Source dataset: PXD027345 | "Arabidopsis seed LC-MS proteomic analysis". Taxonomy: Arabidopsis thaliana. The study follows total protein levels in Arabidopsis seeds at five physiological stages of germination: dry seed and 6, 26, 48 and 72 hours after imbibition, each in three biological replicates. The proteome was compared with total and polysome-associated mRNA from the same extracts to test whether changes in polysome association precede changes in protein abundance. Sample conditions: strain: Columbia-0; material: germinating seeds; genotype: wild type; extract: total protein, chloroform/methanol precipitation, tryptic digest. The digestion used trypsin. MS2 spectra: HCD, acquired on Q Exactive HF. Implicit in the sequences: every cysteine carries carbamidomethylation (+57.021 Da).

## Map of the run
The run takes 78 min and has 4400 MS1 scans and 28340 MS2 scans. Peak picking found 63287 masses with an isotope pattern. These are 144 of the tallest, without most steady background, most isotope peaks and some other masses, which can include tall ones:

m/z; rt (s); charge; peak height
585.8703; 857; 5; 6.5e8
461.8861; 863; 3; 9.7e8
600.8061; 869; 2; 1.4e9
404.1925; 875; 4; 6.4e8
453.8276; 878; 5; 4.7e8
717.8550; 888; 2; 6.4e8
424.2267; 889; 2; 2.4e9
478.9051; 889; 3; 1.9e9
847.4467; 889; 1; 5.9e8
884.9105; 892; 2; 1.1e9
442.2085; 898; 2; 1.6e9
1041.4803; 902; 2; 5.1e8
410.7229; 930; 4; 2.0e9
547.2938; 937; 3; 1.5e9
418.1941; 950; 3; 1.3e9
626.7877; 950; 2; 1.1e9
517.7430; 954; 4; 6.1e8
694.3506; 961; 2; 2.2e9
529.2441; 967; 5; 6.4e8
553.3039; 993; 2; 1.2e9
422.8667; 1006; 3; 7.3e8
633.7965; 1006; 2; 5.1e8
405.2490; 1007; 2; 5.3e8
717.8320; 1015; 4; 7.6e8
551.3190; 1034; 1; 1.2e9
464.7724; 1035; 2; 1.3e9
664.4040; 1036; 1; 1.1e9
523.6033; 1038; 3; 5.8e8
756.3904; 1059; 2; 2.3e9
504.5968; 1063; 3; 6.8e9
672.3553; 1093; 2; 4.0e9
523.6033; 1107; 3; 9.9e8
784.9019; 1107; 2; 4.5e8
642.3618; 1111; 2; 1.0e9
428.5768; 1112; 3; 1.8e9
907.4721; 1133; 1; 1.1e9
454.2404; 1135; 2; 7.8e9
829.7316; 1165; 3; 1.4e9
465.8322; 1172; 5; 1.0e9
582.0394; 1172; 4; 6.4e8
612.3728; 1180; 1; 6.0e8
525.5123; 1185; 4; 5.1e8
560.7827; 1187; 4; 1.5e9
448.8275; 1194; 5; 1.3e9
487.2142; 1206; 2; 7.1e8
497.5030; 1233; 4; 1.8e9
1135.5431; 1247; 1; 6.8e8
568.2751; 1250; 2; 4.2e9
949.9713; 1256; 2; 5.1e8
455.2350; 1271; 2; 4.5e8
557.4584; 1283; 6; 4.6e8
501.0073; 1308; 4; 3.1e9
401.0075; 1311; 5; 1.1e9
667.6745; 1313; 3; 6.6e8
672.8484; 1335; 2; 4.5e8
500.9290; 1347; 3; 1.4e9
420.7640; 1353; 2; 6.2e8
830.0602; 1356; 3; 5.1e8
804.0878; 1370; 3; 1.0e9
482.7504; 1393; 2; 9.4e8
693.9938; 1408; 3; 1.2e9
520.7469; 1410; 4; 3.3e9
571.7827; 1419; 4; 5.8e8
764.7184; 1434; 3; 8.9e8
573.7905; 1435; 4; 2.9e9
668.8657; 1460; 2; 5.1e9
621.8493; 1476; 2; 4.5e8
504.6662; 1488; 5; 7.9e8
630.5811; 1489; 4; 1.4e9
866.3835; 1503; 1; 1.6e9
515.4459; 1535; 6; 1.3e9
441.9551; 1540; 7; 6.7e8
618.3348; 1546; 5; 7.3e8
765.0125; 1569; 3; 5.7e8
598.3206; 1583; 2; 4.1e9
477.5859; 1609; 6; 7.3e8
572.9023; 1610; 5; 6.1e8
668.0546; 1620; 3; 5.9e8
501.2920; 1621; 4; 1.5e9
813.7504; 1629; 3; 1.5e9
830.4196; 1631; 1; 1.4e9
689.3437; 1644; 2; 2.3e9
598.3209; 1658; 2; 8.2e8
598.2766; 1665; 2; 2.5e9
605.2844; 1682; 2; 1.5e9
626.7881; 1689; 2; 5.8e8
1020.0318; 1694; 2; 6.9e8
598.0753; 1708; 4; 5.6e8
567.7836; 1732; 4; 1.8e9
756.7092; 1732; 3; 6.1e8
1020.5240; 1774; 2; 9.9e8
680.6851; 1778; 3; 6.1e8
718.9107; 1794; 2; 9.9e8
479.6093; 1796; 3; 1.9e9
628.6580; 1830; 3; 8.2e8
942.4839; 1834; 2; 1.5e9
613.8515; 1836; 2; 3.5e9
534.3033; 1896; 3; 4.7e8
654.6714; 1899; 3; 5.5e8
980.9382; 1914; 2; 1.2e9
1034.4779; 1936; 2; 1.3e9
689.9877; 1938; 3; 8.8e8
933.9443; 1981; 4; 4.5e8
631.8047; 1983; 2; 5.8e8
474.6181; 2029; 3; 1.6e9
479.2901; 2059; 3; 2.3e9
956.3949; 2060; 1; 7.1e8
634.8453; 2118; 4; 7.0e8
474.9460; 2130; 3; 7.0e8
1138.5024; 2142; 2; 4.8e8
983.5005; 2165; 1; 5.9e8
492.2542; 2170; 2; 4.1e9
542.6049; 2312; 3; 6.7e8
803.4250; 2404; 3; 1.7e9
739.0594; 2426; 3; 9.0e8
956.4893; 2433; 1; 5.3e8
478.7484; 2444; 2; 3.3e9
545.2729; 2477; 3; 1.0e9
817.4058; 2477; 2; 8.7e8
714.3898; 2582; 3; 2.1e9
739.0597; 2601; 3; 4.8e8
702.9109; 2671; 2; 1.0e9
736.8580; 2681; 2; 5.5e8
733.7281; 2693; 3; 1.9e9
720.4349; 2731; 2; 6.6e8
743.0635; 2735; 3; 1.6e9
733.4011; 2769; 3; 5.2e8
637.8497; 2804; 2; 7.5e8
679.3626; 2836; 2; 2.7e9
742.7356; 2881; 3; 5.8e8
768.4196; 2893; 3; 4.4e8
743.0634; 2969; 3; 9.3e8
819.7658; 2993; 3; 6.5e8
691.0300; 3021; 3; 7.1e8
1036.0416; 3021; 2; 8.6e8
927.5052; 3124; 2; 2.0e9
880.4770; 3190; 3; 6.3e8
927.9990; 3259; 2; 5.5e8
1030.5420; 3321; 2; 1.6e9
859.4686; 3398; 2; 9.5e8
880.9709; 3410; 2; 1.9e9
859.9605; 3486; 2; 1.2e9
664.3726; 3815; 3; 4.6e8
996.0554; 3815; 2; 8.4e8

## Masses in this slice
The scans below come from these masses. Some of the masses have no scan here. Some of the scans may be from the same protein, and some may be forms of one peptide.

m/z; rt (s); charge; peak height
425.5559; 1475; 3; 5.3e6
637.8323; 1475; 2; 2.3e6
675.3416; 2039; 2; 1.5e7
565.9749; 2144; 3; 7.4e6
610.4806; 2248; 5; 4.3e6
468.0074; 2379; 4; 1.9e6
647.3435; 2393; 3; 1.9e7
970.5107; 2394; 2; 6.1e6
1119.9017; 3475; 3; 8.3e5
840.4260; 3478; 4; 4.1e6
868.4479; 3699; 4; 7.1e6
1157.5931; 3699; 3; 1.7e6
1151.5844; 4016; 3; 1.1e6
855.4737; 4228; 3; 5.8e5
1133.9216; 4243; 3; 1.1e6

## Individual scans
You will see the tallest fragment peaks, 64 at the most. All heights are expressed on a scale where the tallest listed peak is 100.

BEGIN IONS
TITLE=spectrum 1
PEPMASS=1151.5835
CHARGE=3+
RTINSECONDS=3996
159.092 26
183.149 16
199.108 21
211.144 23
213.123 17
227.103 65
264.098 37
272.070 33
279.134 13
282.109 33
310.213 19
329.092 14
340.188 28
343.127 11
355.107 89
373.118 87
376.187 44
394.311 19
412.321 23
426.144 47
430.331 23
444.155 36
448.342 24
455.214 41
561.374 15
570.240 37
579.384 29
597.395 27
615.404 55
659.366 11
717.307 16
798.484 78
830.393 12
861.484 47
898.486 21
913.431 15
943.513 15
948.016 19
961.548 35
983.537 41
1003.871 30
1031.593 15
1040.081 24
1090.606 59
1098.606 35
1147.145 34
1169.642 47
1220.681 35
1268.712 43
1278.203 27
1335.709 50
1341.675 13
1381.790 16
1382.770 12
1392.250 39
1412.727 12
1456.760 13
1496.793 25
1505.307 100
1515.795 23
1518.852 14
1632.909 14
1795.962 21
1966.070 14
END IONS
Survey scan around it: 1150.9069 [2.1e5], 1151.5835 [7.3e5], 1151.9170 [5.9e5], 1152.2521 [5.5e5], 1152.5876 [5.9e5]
Plausible peptides:
* (pyro)-QCTAPELDDFLTLAVYNHIVAHYPINVSRL (confident)
Source protein: Malate synthase (MLS, Q9LZC3)
Labelled peaks:
183.15: int. PI-CO
199.11: int. PE-CO
211.14: int. PI
227.10: int. PE
272.07: b2
340.19: int. PEL
355.11: b3-H2O
373.12: b3
376.19: int. DFL
426.14: b4-H2O
444.16: b4
455.21: int. PELD
570.24: int. PELDD
717.31: int. PELDDF
798.48: y7
898.49: y15++
948.02: y16++
961.55: y8
983.54: y17++
1040.08: y18++
1090.61: y19++
1098.61: y9
1147.15: y20++
1169.64: y10
1220.68: y21++
1268.71: y11
1278.20: y22++
1335.71: y23++
1381.79: y12
1392.25: y24++
1456.76: y25++
1496.79: y26-NH3++
1505.31: y26++
1518.85: y13
1632.91: y14
1795.96: y15
1966.07: y17

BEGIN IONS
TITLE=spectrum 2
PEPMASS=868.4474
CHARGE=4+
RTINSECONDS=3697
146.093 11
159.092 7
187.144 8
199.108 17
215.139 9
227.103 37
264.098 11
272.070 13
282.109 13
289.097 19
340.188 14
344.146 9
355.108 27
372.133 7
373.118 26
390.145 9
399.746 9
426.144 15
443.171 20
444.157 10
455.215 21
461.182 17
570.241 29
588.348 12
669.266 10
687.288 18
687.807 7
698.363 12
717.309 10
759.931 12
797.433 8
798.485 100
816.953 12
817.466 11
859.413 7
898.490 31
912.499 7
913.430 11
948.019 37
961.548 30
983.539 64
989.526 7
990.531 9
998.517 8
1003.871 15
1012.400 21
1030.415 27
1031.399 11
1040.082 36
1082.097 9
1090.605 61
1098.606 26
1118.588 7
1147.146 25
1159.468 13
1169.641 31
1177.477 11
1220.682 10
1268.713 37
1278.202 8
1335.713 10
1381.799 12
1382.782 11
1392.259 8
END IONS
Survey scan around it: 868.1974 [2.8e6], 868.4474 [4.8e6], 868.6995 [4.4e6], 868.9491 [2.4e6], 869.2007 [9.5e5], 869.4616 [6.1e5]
Plausible peptides:
* QCTAPELDDFLTLAVYNHIVAHYPINVSRL selected as M+1 (confident)
Source protein: Malate synthase (MLS, Q9LZC3)
Labelled peaks:
187.14: int. LT-CO
199.11: int. PE-CO
215.14: int. LT
227.10: int. PE
272.07: b2-NH3
289.10: b2
340.19: int. PEL
344.15: int. LDD
372.13: b3-H2O
373.12: b3-NH3
390.15: b3
399.75: y7++
443.17: b4-H2O
444.16: b4-NH3
455.22: int. PELD
461.18: b4
570.24: int. PELDD
588.35: y5
669.27: b6-H2O
717.31: int. PELDDF
759.93: y13++
798.49: y7
816.95: y14++
898.49: y15++
948.02: y16++
961.55: y8
983.54: y17++
1003.87: y26+++
1012.40: b9-H2O
1030.42: b9
1040.08: y18++
1082.10: y19-NH3++
1090.61: y19++
1098.61: y9
1147.15: y20++
1159.47: b10-H2O
1169.64: y10
1177.48: b10
1220.68: y21++
1268.71: y11
1278.20: y22++
1335.71: y23++
1381.80: y12
1392.26: y24++

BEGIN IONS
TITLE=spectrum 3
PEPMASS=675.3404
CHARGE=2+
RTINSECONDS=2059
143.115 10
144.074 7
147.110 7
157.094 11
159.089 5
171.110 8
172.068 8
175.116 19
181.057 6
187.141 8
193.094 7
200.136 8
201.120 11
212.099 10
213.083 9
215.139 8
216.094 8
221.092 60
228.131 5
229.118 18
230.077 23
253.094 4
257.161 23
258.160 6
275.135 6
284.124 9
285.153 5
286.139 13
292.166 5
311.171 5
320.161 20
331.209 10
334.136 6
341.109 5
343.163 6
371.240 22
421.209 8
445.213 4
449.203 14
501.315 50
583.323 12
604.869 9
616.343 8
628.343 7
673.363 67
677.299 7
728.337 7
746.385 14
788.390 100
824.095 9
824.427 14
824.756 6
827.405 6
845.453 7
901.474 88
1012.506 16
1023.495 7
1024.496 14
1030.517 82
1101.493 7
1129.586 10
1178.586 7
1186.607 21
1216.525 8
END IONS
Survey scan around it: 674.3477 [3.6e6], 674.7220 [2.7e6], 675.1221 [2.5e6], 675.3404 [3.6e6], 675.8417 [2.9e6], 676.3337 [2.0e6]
Plausible peptides:
* YGVELDGDGLGVR (confident)
Source protein: Malate synthase (MLS, Q9LZC3)
Labelled peaks:
221.09: b2
229.12: int. VE
230.08: int. GDG
257.16: y2-NH3
286.14: int. GVE
292.17: a3
320.16: b3
331.21: y3
343.16: int. GDGL
421.21: a4
449.20: b4
501.32: y5
616.34: y6
673.36: y7
788.39: y8
901.47: y9
1012.51: y10-H2O
1030.52: y10
1129.59: y11
1186.61: y12

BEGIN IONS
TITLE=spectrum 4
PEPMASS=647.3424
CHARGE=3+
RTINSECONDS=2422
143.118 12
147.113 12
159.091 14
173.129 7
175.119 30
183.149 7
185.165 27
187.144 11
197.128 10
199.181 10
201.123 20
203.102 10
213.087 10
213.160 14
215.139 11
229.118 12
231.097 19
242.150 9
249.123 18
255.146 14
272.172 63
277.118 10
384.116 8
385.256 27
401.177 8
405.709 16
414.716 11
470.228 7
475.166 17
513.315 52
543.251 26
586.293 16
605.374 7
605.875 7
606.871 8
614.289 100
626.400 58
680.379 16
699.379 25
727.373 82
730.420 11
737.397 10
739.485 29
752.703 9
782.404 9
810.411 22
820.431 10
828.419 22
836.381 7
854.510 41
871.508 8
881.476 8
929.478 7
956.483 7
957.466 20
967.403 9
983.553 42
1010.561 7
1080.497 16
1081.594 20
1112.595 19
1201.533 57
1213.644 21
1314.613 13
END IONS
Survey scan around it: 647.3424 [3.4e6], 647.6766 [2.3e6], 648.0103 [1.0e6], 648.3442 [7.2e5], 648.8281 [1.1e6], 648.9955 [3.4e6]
Plausible peptides:
* REDAAAITEEDLLQIPR (confident)
Source protein: Malate synthase (MLS, Q9LZC3)
Labelled peaks:
175.12: y1
187.14: int. IT-CO
197.13: int. IT-H2O
201.12: int. DL-CO
203.10: int. TE-CO
213.09: int. TE-H2O
215.14: int. IT
229.12: int. DL
231.10: int. TE
242.15: int. LQ
255.15: y2-NH3
272.17: y2
385.26: y3
401.18: b3
405.71: b8-H2O++
414.72: b8++
470.23: b9-H2O++
475.17: int. TEED
513.32: y4
543.25: b5
586.29: a6
614.29: b6
626.40: y5
699.38: y12++
727.37: b7
739.49: y6
810.41: b8-H2O
828.42: b8
854.51: y7
957.47: b9
983.55: y8
1112.60: y9
1201.53: b11
1213.64: y10
1314.61: b12

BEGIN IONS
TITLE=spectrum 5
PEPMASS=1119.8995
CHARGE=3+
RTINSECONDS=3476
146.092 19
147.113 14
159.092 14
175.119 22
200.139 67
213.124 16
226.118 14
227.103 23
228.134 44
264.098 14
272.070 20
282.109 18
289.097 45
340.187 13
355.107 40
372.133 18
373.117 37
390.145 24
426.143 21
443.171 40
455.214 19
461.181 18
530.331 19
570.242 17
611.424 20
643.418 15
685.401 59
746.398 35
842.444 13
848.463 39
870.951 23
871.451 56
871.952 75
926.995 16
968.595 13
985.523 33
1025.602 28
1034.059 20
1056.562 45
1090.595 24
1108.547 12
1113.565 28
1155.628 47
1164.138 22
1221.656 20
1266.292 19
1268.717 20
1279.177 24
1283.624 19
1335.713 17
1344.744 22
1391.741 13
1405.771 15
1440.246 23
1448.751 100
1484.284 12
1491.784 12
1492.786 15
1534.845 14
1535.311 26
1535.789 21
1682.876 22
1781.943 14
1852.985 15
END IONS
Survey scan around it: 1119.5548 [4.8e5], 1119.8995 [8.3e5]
Plausible peptides:
* QCTAPELDDFLTLAVYNHIVAHYPINVSR selected as M+1 (confident)
Source protein: Malate synthase (MLS, Q9LZC3)
Labelled peaks:
175.12: y1
200.14: int. IN-CO
227.10: int. PE
228.13: int. IN
272.07: b2-NH3
289.10: b2
340.19: int. PEL
372.13: b3-H2O
373.12: b3-NH3
390.15: b3
443.17: b4-H2O
455.21: int. PELD
461.18: b4
570.24: int. PELDD
685.40: y6
848.46: y7
927.00: y16++
985.52: y8
1034.06: y18++
1056.56: y9
1090.60: y19++
1113.57: p-H2O+++
1155.63: y10
1164.14: y20++
1221.66: y21++
1268.72: y11
1279.18: y22++
1335.71: y23++
1405.77: y12
1440.25: y25-NH3++
1448.75: y25++
1484.28: y26++
1682.88: y14
1781.94: y15
1852.99: y16

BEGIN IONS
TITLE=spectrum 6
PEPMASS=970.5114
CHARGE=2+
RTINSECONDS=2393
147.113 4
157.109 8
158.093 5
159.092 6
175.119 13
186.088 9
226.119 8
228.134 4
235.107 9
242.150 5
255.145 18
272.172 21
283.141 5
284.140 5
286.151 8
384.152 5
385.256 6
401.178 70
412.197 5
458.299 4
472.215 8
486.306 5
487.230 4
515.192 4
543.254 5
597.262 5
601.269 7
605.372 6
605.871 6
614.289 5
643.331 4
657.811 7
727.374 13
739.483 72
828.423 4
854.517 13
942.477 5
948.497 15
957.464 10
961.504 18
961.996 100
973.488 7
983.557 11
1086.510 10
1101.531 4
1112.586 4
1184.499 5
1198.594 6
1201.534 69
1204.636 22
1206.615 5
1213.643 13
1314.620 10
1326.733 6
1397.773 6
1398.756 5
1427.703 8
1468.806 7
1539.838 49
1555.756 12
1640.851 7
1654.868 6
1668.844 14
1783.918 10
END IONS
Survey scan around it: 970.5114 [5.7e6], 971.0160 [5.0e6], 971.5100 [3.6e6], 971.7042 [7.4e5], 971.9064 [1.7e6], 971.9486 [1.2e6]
The same neutral mass as scan 4, in a different charge state and at about the same time. Shared peaks include scan 4's y1, y2, y3, y6, y7, y8, y9 and y10.
Plausible peptides:
* REDAAAITEEDLLQIPR (confident)
Source protein: Malate synthase (MLS, Q9LZC3)
Labelled peaks:
157.11: y1-H2O
158.09: y1-NH3
175.12: y1
242.15: int. LQ
255.15: y2-NH3
272.17: y2
286.15: b2
384.15: b3-NH3
385.26: y3
401.18: b3
472.22: b4
543.25: b5
597.26: b6-NH3
601.27: b11++
614.29: b6
657.81: b12++
727.37: b7
739.48: y6
828.42: b8
854.52: y7
957.46: b9
961.50: p-H2O++
962.00: p-NH3++
983.56: y8
1086.51: b10
1112.59: y9
1184.50: b11-NH3
1201.53: b11
1213.64: y10
1314.62: b12
1326.73: y11
1397.77: y12
1427.70: b13
1468.81: y13
1539.84: y14
1555.76: b14
1640.85: a15
1654.87: y15
1668.84: b15
1783.92: y16

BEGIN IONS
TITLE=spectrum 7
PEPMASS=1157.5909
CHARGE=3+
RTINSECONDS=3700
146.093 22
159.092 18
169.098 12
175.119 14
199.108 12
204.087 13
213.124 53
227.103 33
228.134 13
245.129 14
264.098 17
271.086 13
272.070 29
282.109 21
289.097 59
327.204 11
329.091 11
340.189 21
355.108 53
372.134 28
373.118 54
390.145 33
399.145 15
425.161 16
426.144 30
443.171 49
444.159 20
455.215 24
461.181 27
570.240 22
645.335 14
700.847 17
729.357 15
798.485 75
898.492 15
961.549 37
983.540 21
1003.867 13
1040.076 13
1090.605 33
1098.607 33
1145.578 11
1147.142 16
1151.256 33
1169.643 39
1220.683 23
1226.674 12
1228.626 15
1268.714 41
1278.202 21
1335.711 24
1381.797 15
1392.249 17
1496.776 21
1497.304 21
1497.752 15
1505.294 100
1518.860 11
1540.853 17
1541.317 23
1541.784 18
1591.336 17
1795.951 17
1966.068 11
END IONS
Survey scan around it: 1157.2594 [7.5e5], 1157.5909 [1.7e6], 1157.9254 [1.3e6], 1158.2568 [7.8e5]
Plausible peptides:
* QCTAPELDDFLTLAVYNHIVAHYPINVSRL selected as M+1 (confident)
Source protein: Malate synthase (MLS, Q9LZC3)
Labelled peaks:
169.10: int. AP
199.11: int. PE-CO
227.10: int. PE
228.13: int. IN
271.09: b2-H2O
272.07: b2-NH3
289.10: b2
327.20: int. INV
340.19: int. PEL
372.13: b3-H2O
373.12: b3-NH3
390.15: b3
443.17: b4-H2O
444.16: b4-NH3
455.22: int. PELD
461.18: b4
570.24: int. PELDD
798.49: y7
898.49: y15++
961.55: y8
983.54: y17++
1040.08: y18++
1090.61: y19++
1098.61: y9
1147.14: y20++
1151.26: p-H2O+++
1169.64: y10
1220.68: y21++
1268.71: y11
1278.20: y22++
1335.71: y23++
1381.80: y12
1392.25: y24++
1496.78: y26-NH3++
1505.29: y26++
1518.86: y13
1591.34: y28++
1795.95: y15
1966.07: y17

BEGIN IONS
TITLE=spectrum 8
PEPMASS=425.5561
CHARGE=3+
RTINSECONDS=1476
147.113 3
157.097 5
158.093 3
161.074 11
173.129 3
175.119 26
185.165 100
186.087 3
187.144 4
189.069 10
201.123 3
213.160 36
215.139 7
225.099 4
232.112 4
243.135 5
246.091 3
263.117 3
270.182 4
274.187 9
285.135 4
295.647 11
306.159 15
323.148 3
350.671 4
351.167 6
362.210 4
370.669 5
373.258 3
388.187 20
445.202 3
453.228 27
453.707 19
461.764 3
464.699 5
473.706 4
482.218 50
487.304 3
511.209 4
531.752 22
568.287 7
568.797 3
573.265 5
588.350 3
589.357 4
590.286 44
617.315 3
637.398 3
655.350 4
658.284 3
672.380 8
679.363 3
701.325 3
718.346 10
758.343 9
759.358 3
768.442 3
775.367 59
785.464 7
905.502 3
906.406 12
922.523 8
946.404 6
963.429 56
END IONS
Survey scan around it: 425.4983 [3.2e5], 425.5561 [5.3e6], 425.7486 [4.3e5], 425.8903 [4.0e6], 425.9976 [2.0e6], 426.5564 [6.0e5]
Plausible peptides:
* VLVGMGQHFMR (confident)
Source protein: Malate synthase (MLS, Q9LZC3)
Labelled peaks:
157.10: int. VG
158.09: y1-NH3
161.07: int. GM-CO
175.12: y1
185.17: a2
186.09: int. GQ
189.07: int. GM
213.16: b2
246.09: int. GMG
270.18: int. LVG
285.14: int. HF
295.65: y4++
306.16: y2
323.15: int. GQH
351.17: y5-NH3++
388.19: y6++
453.23: y3
453.71: y7++
473.71: y8-NH3++
482.22: y8++
531.75: y9++
573.27: y4-NH3
590.29: y4
701.33: y5-NH3
718.35: y5
758.34: y6-NH3
775.37: y6
906.41: y7
946.40: y8-NH3
963.43: y8
Apparently also in the isolation window: LVLEVSHHLGQNVVR, 4+, precursor 425.75. Ions: y2 274.19, y3 373.26, y6 672.38, y7 785.46, y8 922.52

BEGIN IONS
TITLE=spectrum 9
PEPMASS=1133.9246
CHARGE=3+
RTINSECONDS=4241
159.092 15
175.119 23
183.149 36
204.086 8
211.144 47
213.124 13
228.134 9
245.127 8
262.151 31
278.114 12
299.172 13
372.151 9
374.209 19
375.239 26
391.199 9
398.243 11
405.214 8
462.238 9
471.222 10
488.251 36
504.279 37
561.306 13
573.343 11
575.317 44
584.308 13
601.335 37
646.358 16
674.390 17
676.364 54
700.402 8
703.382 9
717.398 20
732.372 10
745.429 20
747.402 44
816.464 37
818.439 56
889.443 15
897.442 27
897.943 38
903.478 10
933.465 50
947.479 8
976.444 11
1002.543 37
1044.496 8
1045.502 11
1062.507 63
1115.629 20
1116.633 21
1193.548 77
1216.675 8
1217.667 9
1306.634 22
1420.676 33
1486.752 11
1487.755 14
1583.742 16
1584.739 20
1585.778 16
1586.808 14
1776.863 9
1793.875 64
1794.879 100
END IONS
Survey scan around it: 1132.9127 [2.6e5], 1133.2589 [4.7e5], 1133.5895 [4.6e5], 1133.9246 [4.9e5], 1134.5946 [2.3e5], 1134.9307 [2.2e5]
Plausible peptides:
* VGIQYLAAWLTGSGSVPLYNLMEDAATAEISR selected as M+3 (confident)
Source protein: Malate synthase (MLS, Q9LZC3)
Labelled peaks:
159.09: immonium W
175.12: y1
183.15: int. PL-CO
211.14: int. PL
228.13: int. NL
245.13: y2-NH3
262.15: y2
278.11: int. YN
299.17: int. GIQ
374.21: int. PLY
375.24: y3
391.20: int. LYN
398.24: b4
405.21: int. IQY
462.24: int. GIQY
488.25: int. PLYN
504.28: y4
561.31: b5
575.32: y5
601.34: int. PLYNL
674.39: b6
676.36: y6
732.37: int. PLYNLM
745.43: b7
747.40: y7
816.46: b8
818.44: y8
897.44: y16++
897.94: y16++ iso1
933.47: y9
1002.54: b9
1044.50: y10-H2O
1045.50: y10-H2O iso1
1062.51: y10
1115.63: b10
1116.63: b10 iso1
1193.55: y11
1216.68: b11
1306.63: y12
1420.68: y13
1487.76: b15-NH3
1583.74: y14
1584.74: y14 iso1
1776.86: y16-NH3
1793.88: y16
1794.88: y16 iso1

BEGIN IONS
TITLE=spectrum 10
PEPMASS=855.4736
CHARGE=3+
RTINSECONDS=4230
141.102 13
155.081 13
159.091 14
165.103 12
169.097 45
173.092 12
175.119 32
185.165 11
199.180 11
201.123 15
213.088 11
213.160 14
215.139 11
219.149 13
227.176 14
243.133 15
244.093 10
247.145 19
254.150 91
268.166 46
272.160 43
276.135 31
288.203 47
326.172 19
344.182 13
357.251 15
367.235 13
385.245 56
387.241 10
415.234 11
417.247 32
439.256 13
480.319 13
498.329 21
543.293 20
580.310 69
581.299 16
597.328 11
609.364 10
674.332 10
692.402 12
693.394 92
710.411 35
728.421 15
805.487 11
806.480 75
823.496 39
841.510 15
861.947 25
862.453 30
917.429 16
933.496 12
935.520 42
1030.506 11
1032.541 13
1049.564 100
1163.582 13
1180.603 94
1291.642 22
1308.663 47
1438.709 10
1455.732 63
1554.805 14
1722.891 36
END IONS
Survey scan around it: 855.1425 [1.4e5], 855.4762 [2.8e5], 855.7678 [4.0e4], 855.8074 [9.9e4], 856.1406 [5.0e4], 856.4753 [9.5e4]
Plausible peptides:
* ATVLIETLPAVFQMNEILYELR selected as M+1 (confident)
Source protein: Malate synthase (MLS, Q9LZC3)
Labelled peaks:
141.10: int. PA-CO
155.08: b2-H2O
169.10: int. PA
173.09: b2
175.12: y1
185.17: int. VL-CO
199.18: int. LI-CO
201.12: int. TV
213.16: int. VL
215.14: int. TL
219.15: int. VF-CO
227.18: int. LI
243.13: int. IE
244.09: int. NE
247.15: int. VF
254.15: b3-H2O
268.17: int. PAV
272.16: b3
276.14: int. FQ
288.20: y2
326.17: int. IET-H2O
344.18: int. IET
357.25: a4
367.24: b4-H2O
385.25: b4
415.23: int. PAVF
417.25: y3
480.32: b5-H2O
498.33: b5
543.29: int. PAVFQ
580.31: y4
609.36: b6-H2O
674.33: int. PAVFQM
693.39: y5
710.41: b7-H2O
728.42: b7
806.48: y6
823.50: b8-H2O
841.51: b8
861.95: y14++
862.45: y14++ iso1
935.52: y7
1032.54: y8-NH3
1049.56: y8
1163.58: y9-NH3
1180.60: y9
1291.64: y10-NH3
1308.66: y10
1438.71: y11-NH3
1455.73: y11
1554.81: y12
1722.89: y14

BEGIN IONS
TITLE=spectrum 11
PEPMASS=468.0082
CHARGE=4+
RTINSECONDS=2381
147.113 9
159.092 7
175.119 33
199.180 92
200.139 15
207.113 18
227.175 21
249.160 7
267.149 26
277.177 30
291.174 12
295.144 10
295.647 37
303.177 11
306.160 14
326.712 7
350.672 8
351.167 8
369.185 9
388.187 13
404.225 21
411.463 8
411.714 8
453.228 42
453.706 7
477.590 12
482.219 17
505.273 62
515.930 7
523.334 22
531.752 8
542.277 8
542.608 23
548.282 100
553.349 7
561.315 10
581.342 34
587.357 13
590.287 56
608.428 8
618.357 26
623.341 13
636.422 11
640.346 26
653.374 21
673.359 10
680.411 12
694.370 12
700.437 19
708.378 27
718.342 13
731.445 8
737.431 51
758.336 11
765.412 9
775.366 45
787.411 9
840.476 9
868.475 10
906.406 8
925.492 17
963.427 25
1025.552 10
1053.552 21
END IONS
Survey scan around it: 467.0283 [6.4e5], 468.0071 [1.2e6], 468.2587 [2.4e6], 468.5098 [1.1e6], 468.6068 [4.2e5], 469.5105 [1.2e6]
Compared with scan 8, the neutral mass is about 594.36 Da heavier. Recurring here: scan 8's y5, y6, y6++, y7, y7++, y8, y8++ and y9++.
Plausible peptides:
* LLPDRVLVGMGQHFMR (confident)
Source protein: Malate synthase (MLS, Q9LZC3)
Labelled peaks:
175.12: y1
199.18: a2
227.18: b2
295.65: y4++
306.16: y2
351.17: y5-NH3++
369.19: int. PDR
388.19: y6++
411.46: y14++++
411.71: y14++++ iso1
453.23: y3
453.71: y7++
477.59: y12+++
482.22: y8++
515.93: y13+++
531.75: y9++
548.28: y14+++
581.34: int. PDRVL
590.29: y4
680.41: int. PDRVLV
718.34: y5
758.34: y6-NH3
775.37: y6
906.41: y7
963.43: y8

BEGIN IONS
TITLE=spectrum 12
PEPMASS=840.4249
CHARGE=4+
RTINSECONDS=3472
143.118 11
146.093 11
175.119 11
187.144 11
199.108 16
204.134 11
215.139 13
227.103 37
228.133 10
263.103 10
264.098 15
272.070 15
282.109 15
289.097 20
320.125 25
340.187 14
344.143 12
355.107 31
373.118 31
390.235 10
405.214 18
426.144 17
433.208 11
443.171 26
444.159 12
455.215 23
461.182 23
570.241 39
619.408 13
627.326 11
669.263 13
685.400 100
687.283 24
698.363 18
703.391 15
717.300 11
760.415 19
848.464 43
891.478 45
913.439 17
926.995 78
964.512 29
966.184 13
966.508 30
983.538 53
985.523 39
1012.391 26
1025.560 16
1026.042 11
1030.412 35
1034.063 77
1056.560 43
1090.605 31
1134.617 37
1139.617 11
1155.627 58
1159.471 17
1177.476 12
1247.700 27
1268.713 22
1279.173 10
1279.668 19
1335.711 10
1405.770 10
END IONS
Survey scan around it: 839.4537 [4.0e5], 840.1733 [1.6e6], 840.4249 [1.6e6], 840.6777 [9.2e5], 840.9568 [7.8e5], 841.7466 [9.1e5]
Plausible peptides:
* QCTAPELDDFLTLAVYNHIVAHYPINVSR selected as M+2 (confident)
Source protein: Malate synthase (MLS, Q9LZC3)
Labelled peaks:
175.12: y1
187.14: int. LT-CO
199.11: int. PE-CO
215.14: int. LT
227.10: int. PE
228.13: int. IN
263.10: int. DF
272.07: b2-NH3
289.10: b2
340.19: int. PEL
344.14: int. LDD
373.12: b3-NH3
443.17: b4-H2O
444.16: b4-NH3
455.22: int. PELD
461.18: b4
570.24: int. PELDD
669.26: b6-H2O
685.40: y6
687.28: b6
703.39: y12++
760.42: y13++
848.46: y7
891.48: y15++
927.00: y16++
983.54: y17++
985.52: y8
1030.41: b9
1034.06: y18++
1056.56: y9
1090.61: y19++
1155.63: y10
1159.47: b10-H2O
1177.48: b10
1268.71: y11
1279.17: y22++
1279.67: y22++ iso1
1335.71: y23++
1405.77: y12

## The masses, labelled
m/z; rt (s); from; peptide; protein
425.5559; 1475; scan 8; VLVGMGQHFMR; MLS
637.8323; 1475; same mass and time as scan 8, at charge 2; VLVGMGQHFMR; MLS
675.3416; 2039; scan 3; YGVELDGDGLGVR; MLS
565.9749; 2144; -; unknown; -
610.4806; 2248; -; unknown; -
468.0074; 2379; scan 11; LLPDRVLVGMGQHFMR; MLS
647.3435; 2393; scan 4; REDAAAITEEDLLQIPR; MLS
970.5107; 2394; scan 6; REDAAAITEEDLLQIPR; MLS
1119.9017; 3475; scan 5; QCTAPELDDFLTLAVYNHIVAHYPINVSR selected as M+1; MLS
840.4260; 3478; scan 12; QCTAPELDDFLTLAVYNHIVAHYPINVSR selected as M+2; MLS
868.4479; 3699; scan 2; QCTAPELDDFLTLAVYNHIVAHYPINVSRL selected as M+1; MLS
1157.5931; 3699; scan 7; QCTAPELDDFLTLAVYNHIVAHYPINVSRL selected as M+1; MLS
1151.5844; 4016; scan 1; (pyro)-QCTAPELDDFLTLAVYNHIVAHYPINVSRL; MLS
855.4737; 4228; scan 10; ATVLIETLPAVFQMNEILYELR selected as M+1; MLS
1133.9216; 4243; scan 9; VGIQYLAAWLTGSGSVPLYNLMEDAATAEISR selected as M+3; MLS

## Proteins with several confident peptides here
- Scans 1, 2, 3, 4, 5, 6, 7, 8, 9, 10, 11 and 12: 8 peptides of Malate synthase (MLS, Q9LZC3). These scans cover residues 259-280, 308-323, 410-426, 440-471, 480-492 and 533-562 of its 562 residues.